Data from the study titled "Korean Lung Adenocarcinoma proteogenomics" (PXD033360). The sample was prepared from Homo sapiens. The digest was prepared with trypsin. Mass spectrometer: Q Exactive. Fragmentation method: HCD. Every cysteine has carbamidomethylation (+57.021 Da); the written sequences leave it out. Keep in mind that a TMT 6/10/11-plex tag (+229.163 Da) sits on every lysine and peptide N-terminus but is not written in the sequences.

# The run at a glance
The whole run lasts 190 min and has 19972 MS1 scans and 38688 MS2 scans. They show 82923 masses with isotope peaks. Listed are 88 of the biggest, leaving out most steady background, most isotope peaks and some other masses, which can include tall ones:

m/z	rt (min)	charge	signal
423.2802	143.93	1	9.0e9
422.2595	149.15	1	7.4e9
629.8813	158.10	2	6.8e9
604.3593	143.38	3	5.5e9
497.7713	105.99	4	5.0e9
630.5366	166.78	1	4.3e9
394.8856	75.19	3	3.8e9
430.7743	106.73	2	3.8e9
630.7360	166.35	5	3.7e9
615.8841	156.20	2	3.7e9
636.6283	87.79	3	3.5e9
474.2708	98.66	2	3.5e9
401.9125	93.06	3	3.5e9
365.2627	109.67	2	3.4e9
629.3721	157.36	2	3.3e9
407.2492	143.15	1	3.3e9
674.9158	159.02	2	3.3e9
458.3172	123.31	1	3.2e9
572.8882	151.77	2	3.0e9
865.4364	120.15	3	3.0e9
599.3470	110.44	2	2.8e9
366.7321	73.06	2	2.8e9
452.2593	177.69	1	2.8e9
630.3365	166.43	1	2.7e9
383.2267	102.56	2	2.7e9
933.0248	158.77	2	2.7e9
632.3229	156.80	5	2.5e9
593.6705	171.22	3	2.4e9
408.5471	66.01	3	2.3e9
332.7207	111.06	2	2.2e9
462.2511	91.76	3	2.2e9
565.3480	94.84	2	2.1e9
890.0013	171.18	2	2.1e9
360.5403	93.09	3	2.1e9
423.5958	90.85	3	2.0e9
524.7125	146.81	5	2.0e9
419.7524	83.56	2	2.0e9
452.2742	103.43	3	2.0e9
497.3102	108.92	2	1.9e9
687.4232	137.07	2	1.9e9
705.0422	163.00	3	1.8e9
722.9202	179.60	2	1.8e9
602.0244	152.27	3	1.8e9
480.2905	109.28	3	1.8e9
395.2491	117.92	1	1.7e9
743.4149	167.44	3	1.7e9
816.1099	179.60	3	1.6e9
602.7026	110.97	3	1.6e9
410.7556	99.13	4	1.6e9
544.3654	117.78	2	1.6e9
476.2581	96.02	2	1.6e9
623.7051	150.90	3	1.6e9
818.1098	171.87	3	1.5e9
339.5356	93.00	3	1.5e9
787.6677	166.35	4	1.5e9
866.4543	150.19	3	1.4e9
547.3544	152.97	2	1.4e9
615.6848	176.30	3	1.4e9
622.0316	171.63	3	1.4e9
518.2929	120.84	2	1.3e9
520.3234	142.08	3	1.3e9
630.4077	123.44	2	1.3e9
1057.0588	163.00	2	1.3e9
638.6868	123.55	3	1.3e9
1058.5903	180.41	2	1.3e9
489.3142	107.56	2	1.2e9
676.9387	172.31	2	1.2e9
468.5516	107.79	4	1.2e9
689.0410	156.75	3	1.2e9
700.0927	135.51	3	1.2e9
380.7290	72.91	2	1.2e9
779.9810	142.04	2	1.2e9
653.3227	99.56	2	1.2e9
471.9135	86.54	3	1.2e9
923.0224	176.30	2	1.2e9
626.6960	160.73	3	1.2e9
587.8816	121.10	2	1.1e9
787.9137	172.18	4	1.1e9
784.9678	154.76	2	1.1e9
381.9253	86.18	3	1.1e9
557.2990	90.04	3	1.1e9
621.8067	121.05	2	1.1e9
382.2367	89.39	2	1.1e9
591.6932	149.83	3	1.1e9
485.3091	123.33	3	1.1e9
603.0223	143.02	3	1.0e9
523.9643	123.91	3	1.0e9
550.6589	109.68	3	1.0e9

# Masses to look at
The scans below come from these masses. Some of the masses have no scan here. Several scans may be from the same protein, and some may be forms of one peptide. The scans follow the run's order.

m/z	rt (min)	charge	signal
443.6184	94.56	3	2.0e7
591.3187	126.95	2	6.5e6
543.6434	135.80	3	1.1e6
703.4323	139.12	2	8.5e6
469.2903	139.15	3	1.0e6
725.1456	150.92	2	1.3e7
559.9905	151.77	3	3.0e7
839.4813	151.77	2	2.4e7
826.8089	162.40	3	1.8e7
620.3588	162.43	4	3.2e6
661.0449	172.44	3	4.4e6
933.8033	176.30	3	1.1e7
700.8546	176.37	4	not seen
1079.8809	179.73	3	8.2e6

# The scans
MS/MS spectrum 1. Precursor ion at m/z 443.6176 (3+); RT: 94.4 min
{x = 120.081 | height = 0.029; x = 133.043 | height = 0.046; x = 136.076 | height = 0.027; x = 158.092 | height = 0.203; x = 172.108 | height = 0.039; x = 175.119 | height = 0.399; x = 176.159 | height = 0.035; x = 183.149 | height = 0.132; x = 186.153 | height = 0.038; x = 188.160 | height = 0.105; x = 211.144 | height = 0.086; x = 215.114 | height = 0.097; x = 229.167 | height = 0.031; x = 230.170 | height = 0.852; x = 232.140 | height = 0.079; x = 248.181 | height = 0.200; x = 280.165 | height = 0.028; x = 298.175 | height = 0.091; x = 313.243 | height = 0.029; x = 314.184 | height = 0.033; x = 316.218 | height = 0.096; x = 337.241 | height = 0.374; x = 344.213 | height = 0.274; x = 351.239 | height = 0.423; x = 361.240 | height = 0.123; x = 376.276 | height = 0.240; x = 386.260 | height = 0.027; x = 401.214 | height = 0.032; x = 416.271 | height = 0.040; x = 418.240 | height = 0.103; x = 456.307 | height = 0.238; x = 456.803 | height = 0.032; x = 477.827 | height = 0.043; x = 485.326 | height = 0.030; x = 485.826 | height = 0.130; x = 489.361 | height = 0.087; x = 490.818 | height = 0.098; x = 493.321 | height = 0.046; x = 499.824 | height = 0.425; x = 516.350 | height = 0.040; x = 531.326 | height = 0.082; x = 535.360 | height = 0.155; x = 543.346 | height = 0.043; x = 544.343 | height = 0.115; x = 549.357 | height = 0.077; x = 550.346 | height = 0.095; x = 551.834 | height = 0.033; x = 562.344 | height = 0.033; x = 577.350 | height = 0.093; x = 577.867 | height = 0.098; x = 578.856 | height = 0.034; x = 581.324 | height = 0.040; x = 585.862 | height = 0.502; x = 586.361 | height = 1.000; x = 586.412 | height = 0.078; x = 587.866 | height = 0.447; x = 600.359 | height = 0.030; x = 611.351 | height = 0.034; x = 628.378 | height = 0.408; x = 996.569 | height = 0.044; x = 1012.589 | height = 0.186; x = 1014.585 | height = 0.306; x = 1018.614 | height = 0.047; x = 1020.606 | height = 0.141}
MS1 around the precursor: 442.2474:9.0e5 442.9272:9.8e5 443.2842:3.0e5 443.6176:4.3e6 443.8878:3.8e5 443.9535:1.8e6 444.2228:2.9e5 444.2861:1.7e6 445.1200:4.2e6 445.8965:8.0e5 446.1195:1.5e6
Peptide call: NKPLSVGR (confidence 0.99)
Source protein: Integrin beta-6 (ITGB6, P18564)
What each peak is: 158.092 y1-NH3, 175.119 y1, 215.114 y2-NH3, 230.170 cleaved tag, 232.140 y2, 280.165 PLS-H2O internal, 298.175 PLS internal, 314.184 y3-NH3, 316.218 a1, 344.213 b1, 351.239 b2++, 401.214 y4-NH3, 418.240 y4, 456.307 b4++, 490.818 b5-H2O++, 493.321 y7++, 499.824 b5++, 531.326 y5, 549.357 b6++, 577.867 b7++, 611.351 y6-NH3, 628.378 y6

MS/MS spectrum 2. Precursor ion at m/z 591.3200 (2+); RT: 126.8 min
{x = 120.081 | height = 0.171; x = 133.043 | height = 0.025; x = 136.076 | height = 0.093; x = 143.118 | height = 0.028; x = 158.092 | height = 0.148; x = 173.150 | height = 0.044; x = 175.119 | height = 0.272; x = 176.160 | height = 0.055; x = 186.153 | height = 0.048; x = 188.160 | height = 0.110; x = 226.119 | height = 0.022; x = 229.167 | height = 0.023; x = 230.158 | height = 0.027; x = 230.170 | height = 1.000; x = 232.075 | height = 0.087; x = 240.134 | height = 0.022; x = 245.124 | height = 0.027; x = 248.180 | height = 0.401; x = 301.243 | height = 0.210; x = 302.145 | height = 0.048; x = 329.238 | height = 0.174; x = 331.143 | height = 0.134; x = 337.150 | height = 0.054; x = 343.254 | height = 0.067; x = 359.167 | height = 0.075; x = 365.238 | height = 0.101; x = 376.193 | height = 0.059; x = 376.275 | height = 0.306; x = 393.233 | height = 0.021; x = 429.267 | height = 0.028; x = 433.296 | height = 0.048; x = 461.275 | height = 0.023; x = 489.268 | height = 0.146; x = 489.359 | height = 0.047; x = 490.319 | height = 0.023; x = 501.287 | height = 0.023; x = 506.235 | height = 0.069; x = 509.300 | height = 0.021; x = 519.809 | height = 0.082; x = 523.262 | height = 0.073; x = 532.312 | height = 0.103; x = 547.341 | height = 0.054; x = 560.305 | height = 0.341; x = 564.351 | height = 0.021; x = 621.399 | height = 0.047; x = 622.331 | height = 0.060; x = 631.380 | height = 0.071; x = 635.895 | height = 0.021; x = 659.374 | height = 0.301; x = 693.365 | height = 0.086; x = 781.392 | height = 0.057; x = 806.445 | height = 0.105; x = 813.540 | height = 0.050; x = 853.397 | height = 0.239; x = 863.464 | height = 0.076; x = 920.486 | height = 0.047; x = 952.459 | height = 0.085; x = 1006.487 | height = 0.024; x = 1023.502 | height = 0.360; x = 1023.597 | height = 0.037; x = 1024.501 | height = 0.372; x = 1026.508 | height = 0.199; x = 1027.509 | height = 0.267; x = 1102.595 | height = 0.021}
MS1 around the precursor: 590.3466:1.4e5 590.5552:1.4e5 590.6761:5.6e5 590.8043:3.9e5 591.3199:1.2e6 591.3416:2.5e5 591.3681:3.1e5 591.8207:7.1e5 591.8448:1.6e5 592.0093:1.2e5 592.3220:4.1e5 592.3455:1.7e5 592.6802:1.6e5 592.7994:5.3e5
Peptide call: VCAVFGGSR (confidence 0.99)
Source protein: 3-oxoacyl-[acyl-carrier-protein] reductase (CBR4, Q8N4T8)
What each peak is: 120.081 imm. F, 133.043 imm. C(cam), 158.092 y1-NH3, 175.119 y1, 230.170 cleaved tag, 245.124 y2-NH3, 301.243 a1, 302.145 y3-NH3, 329.238 b1, 331.143 CAV internal, 359.167 y4-NH3, 376.193 y4, 461.275 a2, 489.268 b2, 506.235 y5-NH3, 523.262 y5, 532.312 a3, 560.305 b3, 622.331 y6, 631.380 a4, 659.374 b4, 693.365 y7, 806.445 b5, 853.397 y8, 863.464 b6, 920.486 b7

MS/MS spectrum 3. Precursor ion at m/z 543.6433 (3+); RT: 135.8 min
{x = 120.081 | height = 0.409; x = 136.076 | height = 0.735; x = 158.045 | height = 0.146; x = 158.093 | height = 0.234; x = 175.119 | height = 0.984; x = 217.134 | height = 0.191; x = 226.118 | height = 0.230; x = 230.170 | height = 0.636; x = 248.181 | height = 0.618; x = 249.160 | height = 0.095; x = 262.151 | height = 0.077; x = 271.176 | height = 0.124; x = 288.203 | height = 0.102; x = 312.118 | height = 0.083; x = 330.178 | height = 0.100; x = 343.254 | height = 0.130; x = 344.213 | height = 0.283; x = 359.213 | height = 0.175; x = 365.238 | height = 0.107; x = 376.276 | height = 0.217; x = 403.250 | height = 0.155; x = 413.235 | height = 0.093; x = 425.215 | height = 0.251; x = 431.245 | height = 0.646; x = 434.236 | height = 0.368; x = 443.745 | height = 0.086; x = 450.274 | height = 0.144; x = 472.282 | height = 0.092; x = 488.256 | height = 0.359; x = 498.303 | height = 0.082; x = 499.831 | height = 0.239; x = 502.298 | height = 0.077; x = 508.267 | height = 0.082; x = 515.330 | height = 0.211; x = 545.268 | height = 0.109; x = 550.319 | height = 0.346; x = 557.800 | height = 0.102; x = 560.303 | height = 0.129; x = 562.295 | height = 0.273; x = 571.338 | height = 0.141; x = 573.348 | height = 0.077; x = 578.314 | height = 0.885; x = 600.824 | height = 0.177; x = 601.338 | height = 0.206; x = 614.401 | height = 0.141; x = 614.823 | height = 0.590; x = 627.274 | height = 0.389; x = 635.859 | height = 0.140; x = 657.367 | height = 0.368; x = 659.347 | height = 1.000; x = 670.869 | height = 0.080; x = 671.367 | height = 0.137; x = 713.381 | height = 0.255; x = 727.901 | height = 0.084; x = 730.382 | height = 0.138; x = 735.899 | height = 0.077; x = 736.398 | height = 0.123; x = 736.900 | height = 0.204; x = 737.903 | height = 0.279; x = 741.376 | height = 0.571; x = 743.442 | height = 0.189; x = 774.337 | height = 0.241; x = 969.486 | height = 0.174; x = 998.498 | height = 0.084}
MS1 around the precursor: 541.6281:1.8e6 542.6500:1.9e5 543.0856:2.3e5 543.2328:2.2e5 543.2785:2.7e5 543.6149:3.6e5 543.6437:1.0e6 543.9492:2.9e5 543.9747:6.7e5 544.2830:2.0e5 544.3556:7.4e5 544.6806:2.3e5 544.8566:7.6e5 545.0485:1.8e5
Peptide call: EEIEREVNILR (confidence 0.99)
Source protein: Death-associated protein kinase 3 (DAPK3, O43293)
What each peak is: 158.093 y1-NH3, 175.119 y1, 230.170 cleaved tag, 271.176 y2-NH3, 288.203 y2, 359.213 b1, 443.745 b5++, 450.274 y7++, 488.256 b2, 498.303 y4-NH3, 508.267 b6++, 515.330 y4, 557.800 b7++, 571.338 y9++, 573.348 a3, 601.338 b3, 614.401 y5, 614.823 b8++, 635.859 y10++, 671.367 b9++, 727.901 b10++, 730.382 b4, 743.442 y6, 998.498 b6-NH3

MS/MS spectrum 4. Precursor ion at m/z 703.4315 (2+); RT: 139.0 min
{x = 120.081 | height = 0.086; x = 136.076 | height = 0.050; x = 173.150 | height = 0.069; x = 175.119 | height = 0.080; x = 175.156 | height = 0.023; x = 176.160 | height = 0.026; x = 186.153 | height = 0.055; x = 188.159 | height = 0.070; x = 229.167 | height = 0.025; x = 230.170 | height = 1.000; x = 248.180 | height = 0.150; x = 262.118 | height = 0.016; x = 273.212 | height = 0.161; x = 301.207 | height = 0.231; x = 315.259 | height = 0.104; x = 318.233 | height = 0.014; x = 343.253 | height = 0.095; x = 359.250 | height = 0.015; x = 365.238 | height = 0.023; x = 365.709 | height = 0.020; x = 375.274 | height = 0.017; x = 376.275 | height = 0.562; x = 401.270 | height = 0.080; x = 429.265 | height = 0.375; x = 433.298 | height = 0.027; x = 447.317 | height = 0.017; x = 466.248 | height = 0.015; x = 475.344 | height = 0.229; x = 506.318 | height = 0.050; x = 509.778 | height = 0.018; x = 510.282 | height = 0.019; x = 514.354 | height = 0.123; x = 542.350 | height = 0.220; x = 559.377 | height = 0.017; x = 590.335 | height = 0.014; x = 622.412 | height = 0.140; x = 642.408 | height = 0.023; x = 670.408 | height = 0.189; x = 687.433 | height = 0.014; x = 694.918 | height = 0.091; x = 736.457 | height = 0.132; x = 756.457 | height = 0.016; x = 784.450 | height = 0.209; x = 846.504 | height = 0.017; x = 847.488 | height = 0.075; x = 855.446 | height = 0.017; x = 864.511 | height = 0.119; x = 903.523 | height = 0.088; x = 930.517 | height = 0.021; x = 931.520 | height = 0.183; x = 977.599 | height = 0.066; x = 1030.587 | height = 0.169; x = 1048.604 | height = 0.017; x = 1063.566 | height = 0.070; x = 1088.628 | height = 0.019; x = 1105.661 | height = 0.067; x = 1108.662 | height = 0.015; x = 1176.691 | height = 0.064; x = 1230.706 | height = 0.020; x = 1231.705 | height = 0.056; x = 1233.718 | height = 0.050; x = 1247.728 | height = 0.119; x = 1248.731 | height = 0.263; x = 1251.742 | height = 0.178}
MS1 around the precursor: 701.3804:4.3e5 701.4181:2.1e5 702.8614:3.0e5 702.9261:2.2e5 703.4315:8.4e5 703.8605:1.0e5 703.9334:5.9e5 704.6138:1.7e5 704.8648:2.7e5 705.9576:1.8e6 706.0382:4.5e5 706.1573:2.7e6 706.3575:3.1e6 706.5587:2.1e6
Peptide call: AQLQNFVK (confidence 0.99)
Source protein: Arf-GAP with coiled-coil, ANK repeat and PH domain-containing protein 2 (ACAP2, Q15057)
What each peak is: 120.081 imm. F, 230.170 cleaved tag, 262.118 NF internal, 273.212 a1, 301.207 b1, 359.250 y1-NH3, 376.275 y1, 401.270 a2, 429.265 b2, 475.344 y2, 514.354 a3, 542.350 b3, 622.412 y3, 670.408 b4, 694.918 precursor-NH3++, 736.457 y4, 756.457 a5, 784.450 b5, 847.488 y5-NH3, 864.511 y5, 903.523 a6, 931.520 b6, 977.599 y6, 1030.587 b7, 1088.628 y7-NH3, 1105.661 y7

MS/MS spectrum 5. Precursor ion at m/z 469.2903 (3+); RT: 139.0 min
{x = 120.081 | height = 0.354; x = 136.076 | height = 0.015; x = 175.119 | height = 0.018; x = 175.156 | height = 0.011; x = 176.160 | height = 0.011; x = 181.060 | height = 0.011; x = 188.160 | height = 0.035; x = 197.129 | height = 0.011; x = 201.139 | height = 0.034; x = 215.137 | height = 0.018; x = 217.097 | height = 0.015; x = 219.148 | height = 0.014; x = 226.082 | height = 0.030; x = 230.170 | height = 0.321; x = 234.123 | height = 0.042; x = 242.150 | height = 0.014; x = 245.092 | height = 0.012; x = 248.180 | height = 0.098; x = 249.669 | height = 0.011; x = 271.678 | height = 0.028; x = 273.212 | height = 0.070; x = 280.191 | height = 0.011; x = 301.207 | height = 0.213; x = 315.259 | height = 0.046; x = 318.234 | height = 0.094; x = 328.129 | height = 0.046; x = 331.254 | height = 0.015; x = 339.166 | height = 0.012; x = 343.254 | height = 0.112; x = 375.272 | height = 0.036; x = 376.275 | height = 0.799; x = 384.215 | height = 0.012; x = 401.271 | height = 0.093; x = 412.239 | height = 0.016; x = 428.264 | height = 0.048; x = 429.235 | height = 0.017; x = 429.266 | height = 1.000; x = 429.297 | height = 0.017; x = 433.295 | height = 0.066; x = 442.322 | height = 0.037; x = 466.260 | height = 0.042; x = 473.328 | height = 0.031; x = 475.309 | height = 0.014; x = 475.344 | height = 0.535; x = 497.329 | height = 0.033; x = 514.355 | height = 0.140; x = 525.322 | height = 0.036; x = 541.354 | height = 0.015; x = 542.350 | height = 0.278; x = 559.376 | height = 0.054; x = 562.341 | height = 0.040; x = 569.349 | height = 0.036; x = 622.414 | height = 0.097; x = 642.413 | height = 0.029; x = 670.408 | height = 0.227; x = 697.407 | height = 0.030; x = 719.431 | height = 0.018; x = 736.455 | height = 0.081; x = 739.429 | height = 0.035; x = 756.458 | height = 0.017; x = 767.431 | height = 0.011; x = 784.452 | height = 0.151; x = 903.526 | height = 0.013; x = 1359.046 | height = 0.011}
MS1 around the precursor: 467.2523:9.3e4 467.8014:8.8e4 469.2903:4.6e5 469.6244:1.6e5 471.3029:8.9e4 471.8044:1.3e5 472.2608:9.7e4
Same neutral mass as scan 4, in a different charge state and at about the same time. Recurring here: that scan's b2, b3, b4, b5, y1, y2, y3 and y4.
Peptide call: AQLQNFVK (confidence 0.99)
Source protein: Arf-GAP with coiled-coil, ANK repeat and PH domain-containing protein 2 (ACAP2, Q15057)
What each peak is: 120.081 imm. F, 230.170 cleaved tag, 242.150 QL internal, 273.212 a1, 301.207 b1, 376.275 y1, 401.271 a2, 412.239 b2-NH3, 429.266 b2, 475.344 y2, 514.355 a3, 525.322 b3-NH3, 542.350 b3, 622.414 y3, 642.413 a4, 670.408 b4, 719.431 y4-NH3, 736.455 y4, 756.458 a5, 767.431 b5-NH3, 784.452 b5

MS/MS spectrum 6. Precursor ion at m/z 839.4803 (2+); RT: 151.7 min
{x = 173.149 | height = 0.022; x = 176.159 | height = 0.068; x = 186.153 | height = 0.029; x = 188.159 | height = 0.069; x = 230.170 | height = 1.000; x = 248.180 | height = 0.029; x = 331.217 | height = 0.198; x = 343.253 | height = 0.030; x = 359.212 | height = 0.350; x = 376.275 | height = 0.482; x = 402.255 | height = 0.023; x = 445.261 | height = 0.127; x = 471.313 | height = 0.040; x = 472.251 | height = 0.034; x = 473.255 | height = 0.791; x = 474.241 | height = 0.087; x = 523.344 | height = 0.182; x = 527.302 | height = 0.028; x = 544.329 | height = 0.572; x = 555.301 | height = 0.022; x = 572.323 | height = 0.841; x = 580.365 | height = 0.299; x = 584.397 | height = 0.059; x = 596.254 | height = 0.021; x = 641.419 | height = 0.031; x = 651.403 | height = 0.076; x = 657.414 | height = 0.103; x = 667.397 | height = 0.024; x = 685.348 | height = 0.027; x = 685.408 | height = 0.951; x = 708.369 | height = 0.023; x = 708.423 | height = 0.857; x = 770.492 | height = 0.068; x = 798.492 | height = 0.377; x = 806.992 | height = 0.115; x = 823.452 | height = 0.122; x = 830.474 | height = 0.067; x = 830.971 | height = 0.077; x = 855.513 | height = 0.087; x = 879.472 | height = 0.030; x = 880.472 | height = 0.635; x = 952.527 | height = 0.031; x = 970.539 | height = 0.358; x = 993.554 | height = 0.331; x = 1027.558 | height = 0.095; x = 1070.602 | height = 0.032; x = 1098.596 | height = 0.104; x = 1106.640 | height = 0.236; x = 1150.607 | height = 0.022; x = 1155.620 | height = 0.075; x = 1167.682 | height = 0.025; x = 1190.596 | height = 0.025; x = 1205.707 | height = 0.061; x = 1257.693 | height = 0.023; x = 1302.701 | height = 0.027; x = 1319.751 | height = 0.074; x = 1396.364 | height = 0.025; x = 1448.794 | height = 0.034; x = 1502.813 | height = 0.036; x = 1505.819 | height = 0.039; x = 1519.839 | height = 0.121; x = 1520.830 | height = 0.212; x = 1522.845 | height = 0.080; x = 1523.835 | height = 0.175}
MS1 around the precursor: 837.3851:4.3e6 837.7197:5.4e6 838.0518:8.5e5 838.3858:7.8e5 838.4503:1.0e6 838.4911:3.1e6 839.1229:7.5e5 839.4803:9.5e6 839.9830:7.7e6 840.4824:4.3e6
Peptide call: ENVLIGDGAGFK (confidence 0.99)
Source protein: Medium-chain specific acyl-CoA dehydrogenase, mitochondrial (ACADM, P11310)
What each peak is: 230.170 cleaved tag, 331.217 a1, 359.212 b1, 376.275 y1, 445.261 a2, 473.255 b2, 523.344 y2, 544.329 a3, 555.301 b3-NH3, 572.323 b3, 580.365 y3, 651.403 y4, 657.414 a4, 667.397 b4-H2O, 685.408 b4, 708.423 y5, 770.492 a5, 798.492 b5, 823.452 y6, 830.474 precursor-H2O++, 830.971 precursor-NH3++, 855.513 b6, 880.472 y7, 952.527 b7-H2O, 970.539 b7, 993.554 y8, 1027.558 b8, 1070.602 a9, 1098.596 b9, 1106.640 y9, 1155.620 b10, 1205.707 y10, 1319.751 y11

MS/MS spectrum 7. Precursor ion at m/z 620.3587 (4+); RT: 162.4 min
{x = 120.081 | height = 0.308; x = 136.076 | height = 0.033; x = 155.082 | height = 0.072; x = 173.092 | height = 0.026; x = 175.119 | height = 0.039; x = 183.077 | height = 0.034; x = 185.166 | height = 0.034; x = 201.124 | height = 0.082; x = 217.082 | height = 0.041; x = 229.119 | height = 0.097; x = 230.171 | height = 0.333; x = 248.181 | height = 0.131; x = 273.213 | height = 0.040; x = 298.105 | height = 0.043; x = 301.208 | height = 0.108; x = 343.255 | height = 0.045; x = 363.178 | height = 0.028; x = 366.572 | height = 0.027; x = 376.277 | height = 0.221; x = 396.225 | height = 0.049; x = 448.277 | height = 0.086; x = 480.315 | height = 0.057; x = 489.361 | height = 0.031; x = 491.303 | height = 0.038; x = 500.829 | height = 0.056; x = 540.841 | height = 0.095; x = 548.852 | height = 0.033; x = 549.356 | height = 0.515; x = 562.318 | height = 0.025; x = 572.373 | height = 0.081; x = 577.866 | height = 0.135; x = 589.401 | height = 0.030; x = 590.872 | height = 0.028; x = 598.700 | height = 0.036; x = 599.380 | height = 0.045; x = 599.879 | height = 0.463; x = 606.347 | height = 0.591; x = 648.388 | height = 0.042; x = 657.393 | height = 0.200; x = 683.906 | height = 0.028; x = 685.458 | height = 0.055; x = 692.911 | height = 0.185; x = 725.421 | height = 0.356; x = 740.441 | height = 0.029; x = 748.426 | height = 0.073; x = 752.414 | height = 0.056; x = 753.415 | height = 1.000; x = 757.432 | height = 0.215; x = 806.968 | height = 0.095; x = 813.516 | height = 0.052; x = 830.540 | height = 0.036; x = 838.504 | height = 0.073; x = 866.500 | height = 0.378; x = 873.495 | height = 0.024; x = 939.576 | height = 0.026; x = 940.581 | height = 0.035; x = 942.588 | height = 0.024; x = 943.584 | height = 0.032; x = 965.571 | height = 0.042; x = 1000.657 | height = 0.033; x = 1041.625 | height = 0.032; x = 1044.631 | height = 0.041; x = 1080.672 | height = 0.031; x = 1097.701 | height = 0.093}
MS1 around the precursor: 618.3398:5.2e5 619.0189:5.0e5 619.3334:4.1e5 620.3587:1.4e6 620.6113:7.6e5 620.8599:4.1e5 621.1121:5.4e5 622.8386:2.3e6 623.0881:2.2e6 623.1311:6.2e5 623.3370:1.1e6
Peptide call: AFTGFIVEADTPGIQIGRK (confidence 0.99)
Source protein: Medium-chain specific acyl-CoA dehydrogenase, mitochondrial (ACADM, P11310)
What each peak is: 120.081 imm. F, 155.082 PG internal, 201.124 VE-CO internal, 217.082 DT internal, 229.119 VE internal, 230.171 cleaved tag, 273.213 a1, 301.208 b1, 366.572 y8+++, 376.277 y1, 396.225 PGIQ internal, 448.277 b2, 500.829 y7++, 540.841 y8-NH3++, 549.356 y8++, 572.373 y3-NH3, 589.401 y3, 590.872 y9-H2O++, 599.879 y9++, 606.347 b4, 648.388 y10-H2O++, 657.393 y10++, 683.906 y11-H2O++, 685.458 y4-NH3, 692.911 y11++, 725.421 a5, 748.426 y12-H2O++, 753.415 b5, 757.432 y12++, 806.968 y13++, 813.516 y5-NH3, 830.540 y5, 838.504 a6, 866.500 b6, 965.571 b7, 1000.657 y7, 1080.672 y8-NH3, 1097.701 y8

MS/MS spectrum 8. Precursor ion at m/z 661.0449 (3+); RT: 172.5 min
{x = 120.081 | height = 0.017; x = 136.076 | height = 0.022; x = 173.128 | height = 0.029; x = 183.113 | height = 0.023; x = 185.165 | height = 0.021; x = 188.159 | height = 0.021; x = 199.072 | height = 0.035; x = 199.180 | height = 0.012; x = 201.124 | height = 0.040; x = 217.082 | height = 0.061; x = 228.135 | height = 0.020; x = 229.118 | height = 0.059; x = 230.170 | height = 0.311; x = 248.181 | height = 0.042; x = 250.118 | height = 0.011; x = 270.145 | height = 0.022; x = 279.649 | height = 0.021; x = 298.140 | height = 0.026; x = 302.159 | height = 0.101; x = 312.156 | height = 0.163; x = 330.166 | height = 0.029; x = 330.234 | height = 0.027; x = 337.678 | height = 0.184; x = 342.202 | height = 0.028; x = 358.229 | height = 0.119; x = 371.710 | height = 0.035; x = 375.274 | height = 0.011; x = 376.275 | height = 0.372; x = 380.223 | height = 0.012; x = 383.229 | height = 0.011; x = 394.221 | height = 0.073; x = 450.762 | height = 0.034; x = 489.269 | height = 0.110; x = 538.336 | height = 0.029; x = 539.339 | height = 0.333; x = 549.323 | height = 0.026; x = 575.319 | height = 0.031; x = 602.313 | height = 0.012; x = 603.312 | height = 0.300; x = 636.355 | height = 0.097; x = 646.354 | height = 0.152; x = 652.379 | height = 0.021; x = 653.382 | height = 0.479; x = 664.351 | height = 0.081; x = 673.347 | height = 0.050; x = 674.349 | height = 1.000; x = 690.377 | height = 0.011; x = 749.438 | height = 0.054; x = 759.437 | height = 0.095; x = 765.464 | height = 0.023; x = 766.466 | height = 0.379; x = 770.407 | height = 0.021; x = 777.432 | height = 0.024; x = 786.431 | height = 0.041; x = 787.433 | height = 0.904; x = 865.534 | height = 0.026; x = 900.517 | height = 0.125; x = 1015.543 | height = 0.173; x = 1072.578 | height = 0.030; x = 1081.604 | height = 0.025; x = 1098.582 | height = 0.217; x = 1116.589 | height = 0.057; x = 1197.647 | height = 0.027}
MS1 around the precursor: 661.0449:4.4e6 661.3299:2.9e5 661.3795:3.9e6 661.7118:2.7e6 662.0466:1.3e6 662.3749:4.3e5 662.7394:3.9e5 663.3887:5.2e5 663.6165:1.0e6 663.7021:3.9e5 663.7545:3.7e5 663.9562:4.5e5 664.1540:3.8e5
Peptide call: QMNAIIDTVINYK (confidence 0.99)
Source protein: SWI/SNF-related matrix-associated actin-dependent regulator of chromatin subfamily A member 2 (SMARCA2, P51531)
What each peak is: 136.076 imm. Y, 173.128 TV-CO internal, 183.113 TV-H2O internal, 199.072 DT-H2O internal, 201.124 TV internal, 217.082 DT internal, 228.135 IN internal, 229.118 ID internal, 230.170 cleaved tag, 312.156 IDT-H2O internal, 330.166 IDT internal, 330.234 a1, 342.202 IID internal, 358.229 b1, 376.275 y1, 489.269 b2, 539.339 y2, 575.319 a3, 603.312 b3, 636.355 y3-NH3, 646.354 a4, 653.382 y3, 674.349 b4, 749.438 y4-NH3, 759.437 a5, 766.466 y4, 770.407 b5-NH3, 787.433 b5, 865.534 y5, 900.517 b6, 1015.543 b7, 1081.604 y7, 1098.582 b8-H2O, 1116.589 b8, 1197.647 b9-H2O

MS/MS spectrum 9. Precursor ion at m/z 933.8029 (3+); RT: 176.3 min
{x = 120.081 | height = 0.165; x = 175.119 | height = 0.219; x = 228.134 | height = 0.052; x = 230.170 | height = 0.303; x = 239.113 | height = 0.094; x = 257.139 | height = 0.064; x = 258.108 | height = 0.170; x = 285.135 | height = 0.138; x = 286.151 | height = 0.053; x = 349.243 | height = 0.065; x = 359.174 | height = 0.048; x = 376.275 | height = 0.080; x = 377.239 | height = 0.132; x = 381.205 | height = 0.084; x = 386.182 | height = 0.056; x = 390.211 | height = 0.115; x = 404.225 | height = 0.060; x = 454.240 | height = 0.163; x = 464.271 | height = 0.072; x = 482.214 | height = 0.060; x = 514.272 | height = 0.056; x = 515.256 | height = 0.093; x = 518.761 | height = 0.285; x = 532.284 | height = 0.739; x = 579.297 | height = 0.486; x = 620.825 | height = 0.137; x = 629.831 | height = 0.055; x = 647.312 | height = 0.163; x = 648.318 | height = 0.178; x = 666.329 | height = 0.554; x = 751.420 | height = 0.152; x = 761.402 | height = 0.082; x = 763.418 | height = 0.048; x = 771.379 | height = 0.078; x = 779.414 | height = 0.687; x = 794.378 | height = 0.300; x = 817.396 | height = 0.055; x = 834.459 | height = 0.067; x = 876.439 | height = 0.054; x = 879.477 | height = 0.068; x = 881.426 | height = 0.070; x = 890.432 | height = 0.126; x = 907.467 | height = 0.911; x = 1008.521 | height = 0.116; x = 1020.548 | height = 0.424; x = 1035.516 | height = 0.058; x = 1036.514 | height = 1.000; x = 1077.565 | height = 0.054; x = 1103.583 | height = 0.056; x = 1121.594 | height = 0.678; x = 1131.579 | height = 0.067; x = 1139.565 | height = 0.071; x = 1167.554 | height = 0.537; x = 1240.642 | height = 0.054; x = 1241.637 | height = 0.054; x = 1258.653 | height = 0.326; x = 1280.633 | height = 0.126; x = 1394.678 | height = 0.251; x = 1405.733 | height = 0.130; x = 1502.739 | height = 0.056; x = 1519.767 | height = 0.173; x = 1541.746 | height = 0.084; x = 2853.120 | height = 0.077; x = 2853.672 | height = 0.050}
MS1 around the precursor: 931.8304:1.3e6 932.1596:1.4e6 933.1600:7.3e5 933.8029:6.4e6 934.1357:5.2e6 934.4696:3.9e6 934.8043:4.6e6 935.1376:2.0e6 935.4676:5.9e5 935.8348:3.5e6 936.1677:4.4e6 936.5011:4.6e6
Peptide call: FSDSLQEMINFHTILFDQTQR (confidence 0.99)
Source protein: Arf-GAP with coiled-coil, ANK repeat and PH domain-containing protein 2 (ACAP2, Q15057)
What each peak is: 120.081 imm. F, 175.119 y1, 228.134 IN internal, 230.170 cleaved tag, 239.113 HT internal, 257.139 FH-CO internal, 258.108 QE internal, 285.135 FH internal, 286.151 y2-NH3, 349.243 a1, 359.174 MIN internal, 377.239 b1, 386.182 FHT internal, 404.225 y3, 454.240 y7++, 464.271 b2, 514.272 y4-H2O, 515.256 y4-NH3, 532.284 y4, 579.297 b3, 620.825 y10-H2O++, 629.831 y10++, 647.312 y5, 648.318 b4-H2O, 666.329 b4, 751.420 a5, 761.402 b5-H2O, 779.414 b5, 794.378 y6, 879.477 a6, 881.426 b13-H2O++, 890.432 b13++, 907.467 b6, 1008.521 a7, 1020.548 y8, 1036.514 b7, 1103.583 y9-H2O, 1121.594 y9, 1139.565 a8, 1167.554 b8, 1240.642 y10-H2O, 1241.637 y10-NH3, 1258.653 y10, 1280.633 b9, 1394.678 b10, 1405.733 y11, 1502.739 y12-NH3, 1519.767 y12, 1541.746 b11

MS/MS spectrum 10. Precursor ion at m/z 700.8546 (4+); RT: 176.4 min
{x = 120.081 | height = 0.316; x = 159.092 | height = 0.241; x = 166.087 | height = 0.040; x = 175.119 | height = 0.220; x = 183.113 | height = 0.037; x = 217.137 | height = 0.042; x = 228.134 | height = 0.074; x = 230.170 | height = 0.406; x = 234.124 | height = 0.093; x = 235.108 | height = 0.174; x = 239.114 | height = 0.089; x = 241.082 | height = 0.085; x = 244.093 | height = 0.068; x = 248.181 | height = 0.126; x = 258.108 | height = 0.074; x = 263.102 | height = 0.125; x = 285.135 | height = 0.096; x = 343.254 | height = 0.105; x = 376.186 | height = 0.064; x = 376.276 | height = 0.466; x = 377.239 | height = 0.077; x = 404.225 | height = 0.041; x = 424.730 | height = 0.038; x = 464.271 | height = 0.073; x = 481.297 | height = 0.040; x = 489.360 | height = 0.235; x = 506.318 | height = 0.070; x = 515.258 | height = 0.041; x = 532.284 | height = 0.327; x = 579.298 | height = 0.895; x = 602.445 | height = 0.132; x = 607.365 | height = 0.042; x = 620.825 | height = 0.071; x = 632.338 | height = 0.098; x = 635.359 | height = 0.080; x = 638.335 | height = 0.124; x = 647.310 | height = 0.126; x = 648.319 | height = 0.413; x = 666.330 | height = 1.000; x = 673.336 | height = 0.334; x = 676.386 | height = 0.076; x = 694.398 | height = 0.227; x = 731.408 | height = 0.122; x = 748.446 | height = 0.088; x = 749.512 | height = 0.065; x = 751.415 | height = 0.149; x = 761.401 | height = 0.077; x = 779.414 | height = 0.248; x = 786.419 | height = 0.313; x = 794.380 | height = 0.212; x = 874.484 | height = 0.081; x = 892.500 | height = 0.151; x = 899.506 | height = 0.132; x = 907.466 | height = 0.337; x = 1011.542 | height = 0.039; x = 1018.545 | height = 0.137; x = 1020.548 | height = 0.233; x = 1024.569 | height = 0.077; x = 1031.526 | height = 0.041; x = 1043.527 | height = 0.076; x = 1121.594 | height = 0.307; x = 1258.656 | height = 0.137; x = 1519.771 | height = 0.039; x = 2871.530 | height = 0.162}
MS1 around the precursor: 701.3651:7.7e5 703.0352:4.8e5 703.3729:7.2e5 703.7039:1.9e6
Peptide call: FSDSLQEMINFHTILFDQTQR selected as M+1 (confidence 0.98)
Source protein: Arf-GAP with coiled-coil, ANK repeat and PH domain-containing protein 2 (ACAP2, Q15057)
What each peak is: 120.081 imm. F, 175.119 y1, 228.134 IN internal, 230.170 cleaved tag, 235.108 FD-CO internal, 239.114 HT internal, 244.093 DQ internal, 258.108 QE internal, 263.102 FD internal, 285.135 FH internal, 376.186 LFD internal, 377.239 b1, 404.225 y3, 464.271 b2, 515.258 y4-NH3, 532.284 y4, 579.298 b3, 620.825 y10-H2O++, 638.335 a4, 647.310 y5, 648.319 b4-H2O, 666.330 b4, 751.415 a5, 761.401 b5-H2O, 779.414 b5, 794.380 y6, 907.466 b6, 1020.548 y8, 1121.594 y9, 1258.656 y10, 1519.771 y12

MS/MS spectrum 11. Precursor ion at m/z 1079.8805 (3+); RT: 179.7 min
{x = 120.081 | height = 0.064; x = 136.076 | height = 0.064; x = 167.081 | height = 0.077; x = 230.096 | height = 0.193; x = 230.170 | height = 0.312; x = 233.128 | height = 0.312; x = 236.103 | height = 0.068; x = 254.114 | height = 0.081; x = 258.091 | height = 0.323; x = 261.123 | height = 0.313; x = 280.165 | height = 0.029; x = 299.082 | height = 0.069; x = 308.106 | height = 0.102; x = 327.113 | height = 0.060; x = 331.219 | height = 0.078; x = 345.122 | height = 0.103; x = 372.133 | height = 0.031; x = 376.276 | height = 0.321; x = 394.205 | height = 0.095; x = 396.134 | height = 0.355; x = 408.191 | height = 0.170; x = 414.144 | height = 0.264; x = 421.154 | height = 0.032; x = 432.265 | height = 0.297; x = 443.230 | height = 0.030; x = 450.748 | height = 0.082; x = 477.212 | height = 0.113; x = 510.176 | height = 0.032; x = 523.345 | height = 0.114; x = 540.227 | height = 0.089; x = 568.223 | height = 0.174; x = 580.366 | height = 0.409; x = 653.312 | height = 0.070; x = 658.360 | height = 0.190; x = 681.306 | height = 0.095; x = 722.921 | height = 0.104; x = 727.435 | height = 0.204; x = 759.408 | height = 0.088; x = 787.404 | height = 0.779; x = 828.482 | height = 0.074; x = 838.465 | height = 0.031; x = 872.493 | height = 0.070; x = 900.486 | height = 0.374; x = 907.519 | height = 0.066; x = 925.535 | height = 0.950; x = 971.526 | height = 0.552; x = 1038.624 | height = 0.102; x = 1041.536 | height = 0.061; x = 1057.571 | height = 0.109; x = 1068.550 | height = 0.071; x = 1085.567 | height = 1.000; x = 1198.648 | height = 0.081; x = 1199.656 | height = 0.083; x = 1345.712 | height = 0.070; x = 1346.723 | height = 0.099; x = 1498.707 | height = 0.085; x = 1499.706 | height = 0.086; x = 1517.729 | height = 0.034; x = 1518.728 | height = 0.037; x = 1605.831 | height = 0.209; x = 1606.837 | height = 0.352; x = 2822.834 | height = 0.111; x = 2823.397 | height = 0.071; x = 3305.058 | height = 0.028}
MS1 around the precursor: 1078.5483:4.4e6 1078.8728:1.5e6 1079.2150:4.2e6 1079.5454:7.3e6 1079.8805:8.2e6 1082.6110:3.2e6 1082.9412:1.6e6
Peptide call: TTPEEIANPCSSIPYFCLPTFGFK selected as M+3 (confidence 0.99)
Source protein: Integrin beta-6 (ITGB6, P18564)
What each peak is: 120.081 imm. F, 136.076 imm. Y, 230.096 PC-CO internal, 230.170 cleaved tag, 233.128 PY-CO internal, 258.091 PC internal, 261.123 PY internal, 308.106 FC internal, 327.113 PCS-H2O internal, 331.219 b1, 345.122 PCS internal, 372.133 NPC internal, 376.276 y1, 408.191 PYF internal, 432.265 b2, 523.345 y2, 568.223 PYFC internal, 580.366 y3, 658.360 b4, 681.306 PYFCL internal, 727.435 y4, 759.408 a5, 787.404 b5, 828.482 y5, 872.493 a6, 900.486 b6, 907.519 y6-H2O, 925.535 y6, 971.526 b7, 1038.624 y7, 1057.571 a8, 1068.550 b8-NH3, 1085.567 b8, 1198.648 y8, 1199.656 y8 13C, 1345.712 y9, 1346.723 y9 13C, 1498.707 b12-H2O, 1499.706 b12-H2O 13C, 1605.831 y11, 1606.837 y11 13C

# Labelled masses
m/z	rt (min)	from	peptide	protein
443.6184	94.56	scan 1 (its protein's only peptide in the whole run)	NKPLSVGR	ITGB6 (rests on one peptide)
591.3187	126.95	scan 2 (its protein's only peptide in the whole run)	VCAVFGGSR	CBR4 (rests on one peptide)
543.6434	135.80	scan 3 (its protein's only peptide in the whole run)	EEIEREVNILR	DAPK3 (rests on one peptide)
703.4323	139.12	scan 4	AQLQNFVK	ACAP2
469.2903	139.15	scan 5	AQLQNFVK	ACAP2
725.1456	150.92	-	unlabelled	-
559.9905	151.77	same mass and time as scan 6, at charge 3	ENVLIGDGAGFK	ACADM
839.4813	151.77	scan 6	ENVLIGDGAGFK	ACADM
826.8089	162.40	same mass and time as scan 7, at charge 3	AFTGFIVEADTPGIQIGRK	ACADM
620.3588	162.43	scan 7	AFTGFIVEADTPGIQIGRK	ACADM
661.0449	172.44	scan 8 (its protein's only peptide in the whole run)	QMNAIIDTVINYK	SMARCA2 (rests on one peptide)
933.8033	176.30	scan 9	FSDSLQEMINFHTILFDQTQR	ACAP2
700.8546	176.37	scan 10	FSDSLQEMINFHTILFDQTQR selected as M+1	ACAP2
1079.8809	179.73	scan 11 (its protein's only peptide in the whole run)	TTPEEIANPCSSIPYFCLPTFGFK selected as M+3	ITGB6 (rests on one peptide)

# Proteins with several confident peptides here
- Scans 1 and 11: 2 peptides of Integrin beta-6 (ITGB6, P18564). These scans cover residues 87-94 and 188-211 of its 788 residues.
- Scans 4, 5, 9 and 10: 2 peptides of Arf-GAP with coiled-coil, ANK repeat and PH domain-containing protein 2 (ACAP2, Q15057). These scans cover residues 83-103 and 107-114 of its 778 residues.
- Scans 6 and 7: 2 peptides of Medium-chain specific acyl-CoA dehydrogenase, mitochondrial (ACADM, P11310). These scans cover residues 218-236 and 260-271 of its 421 residues.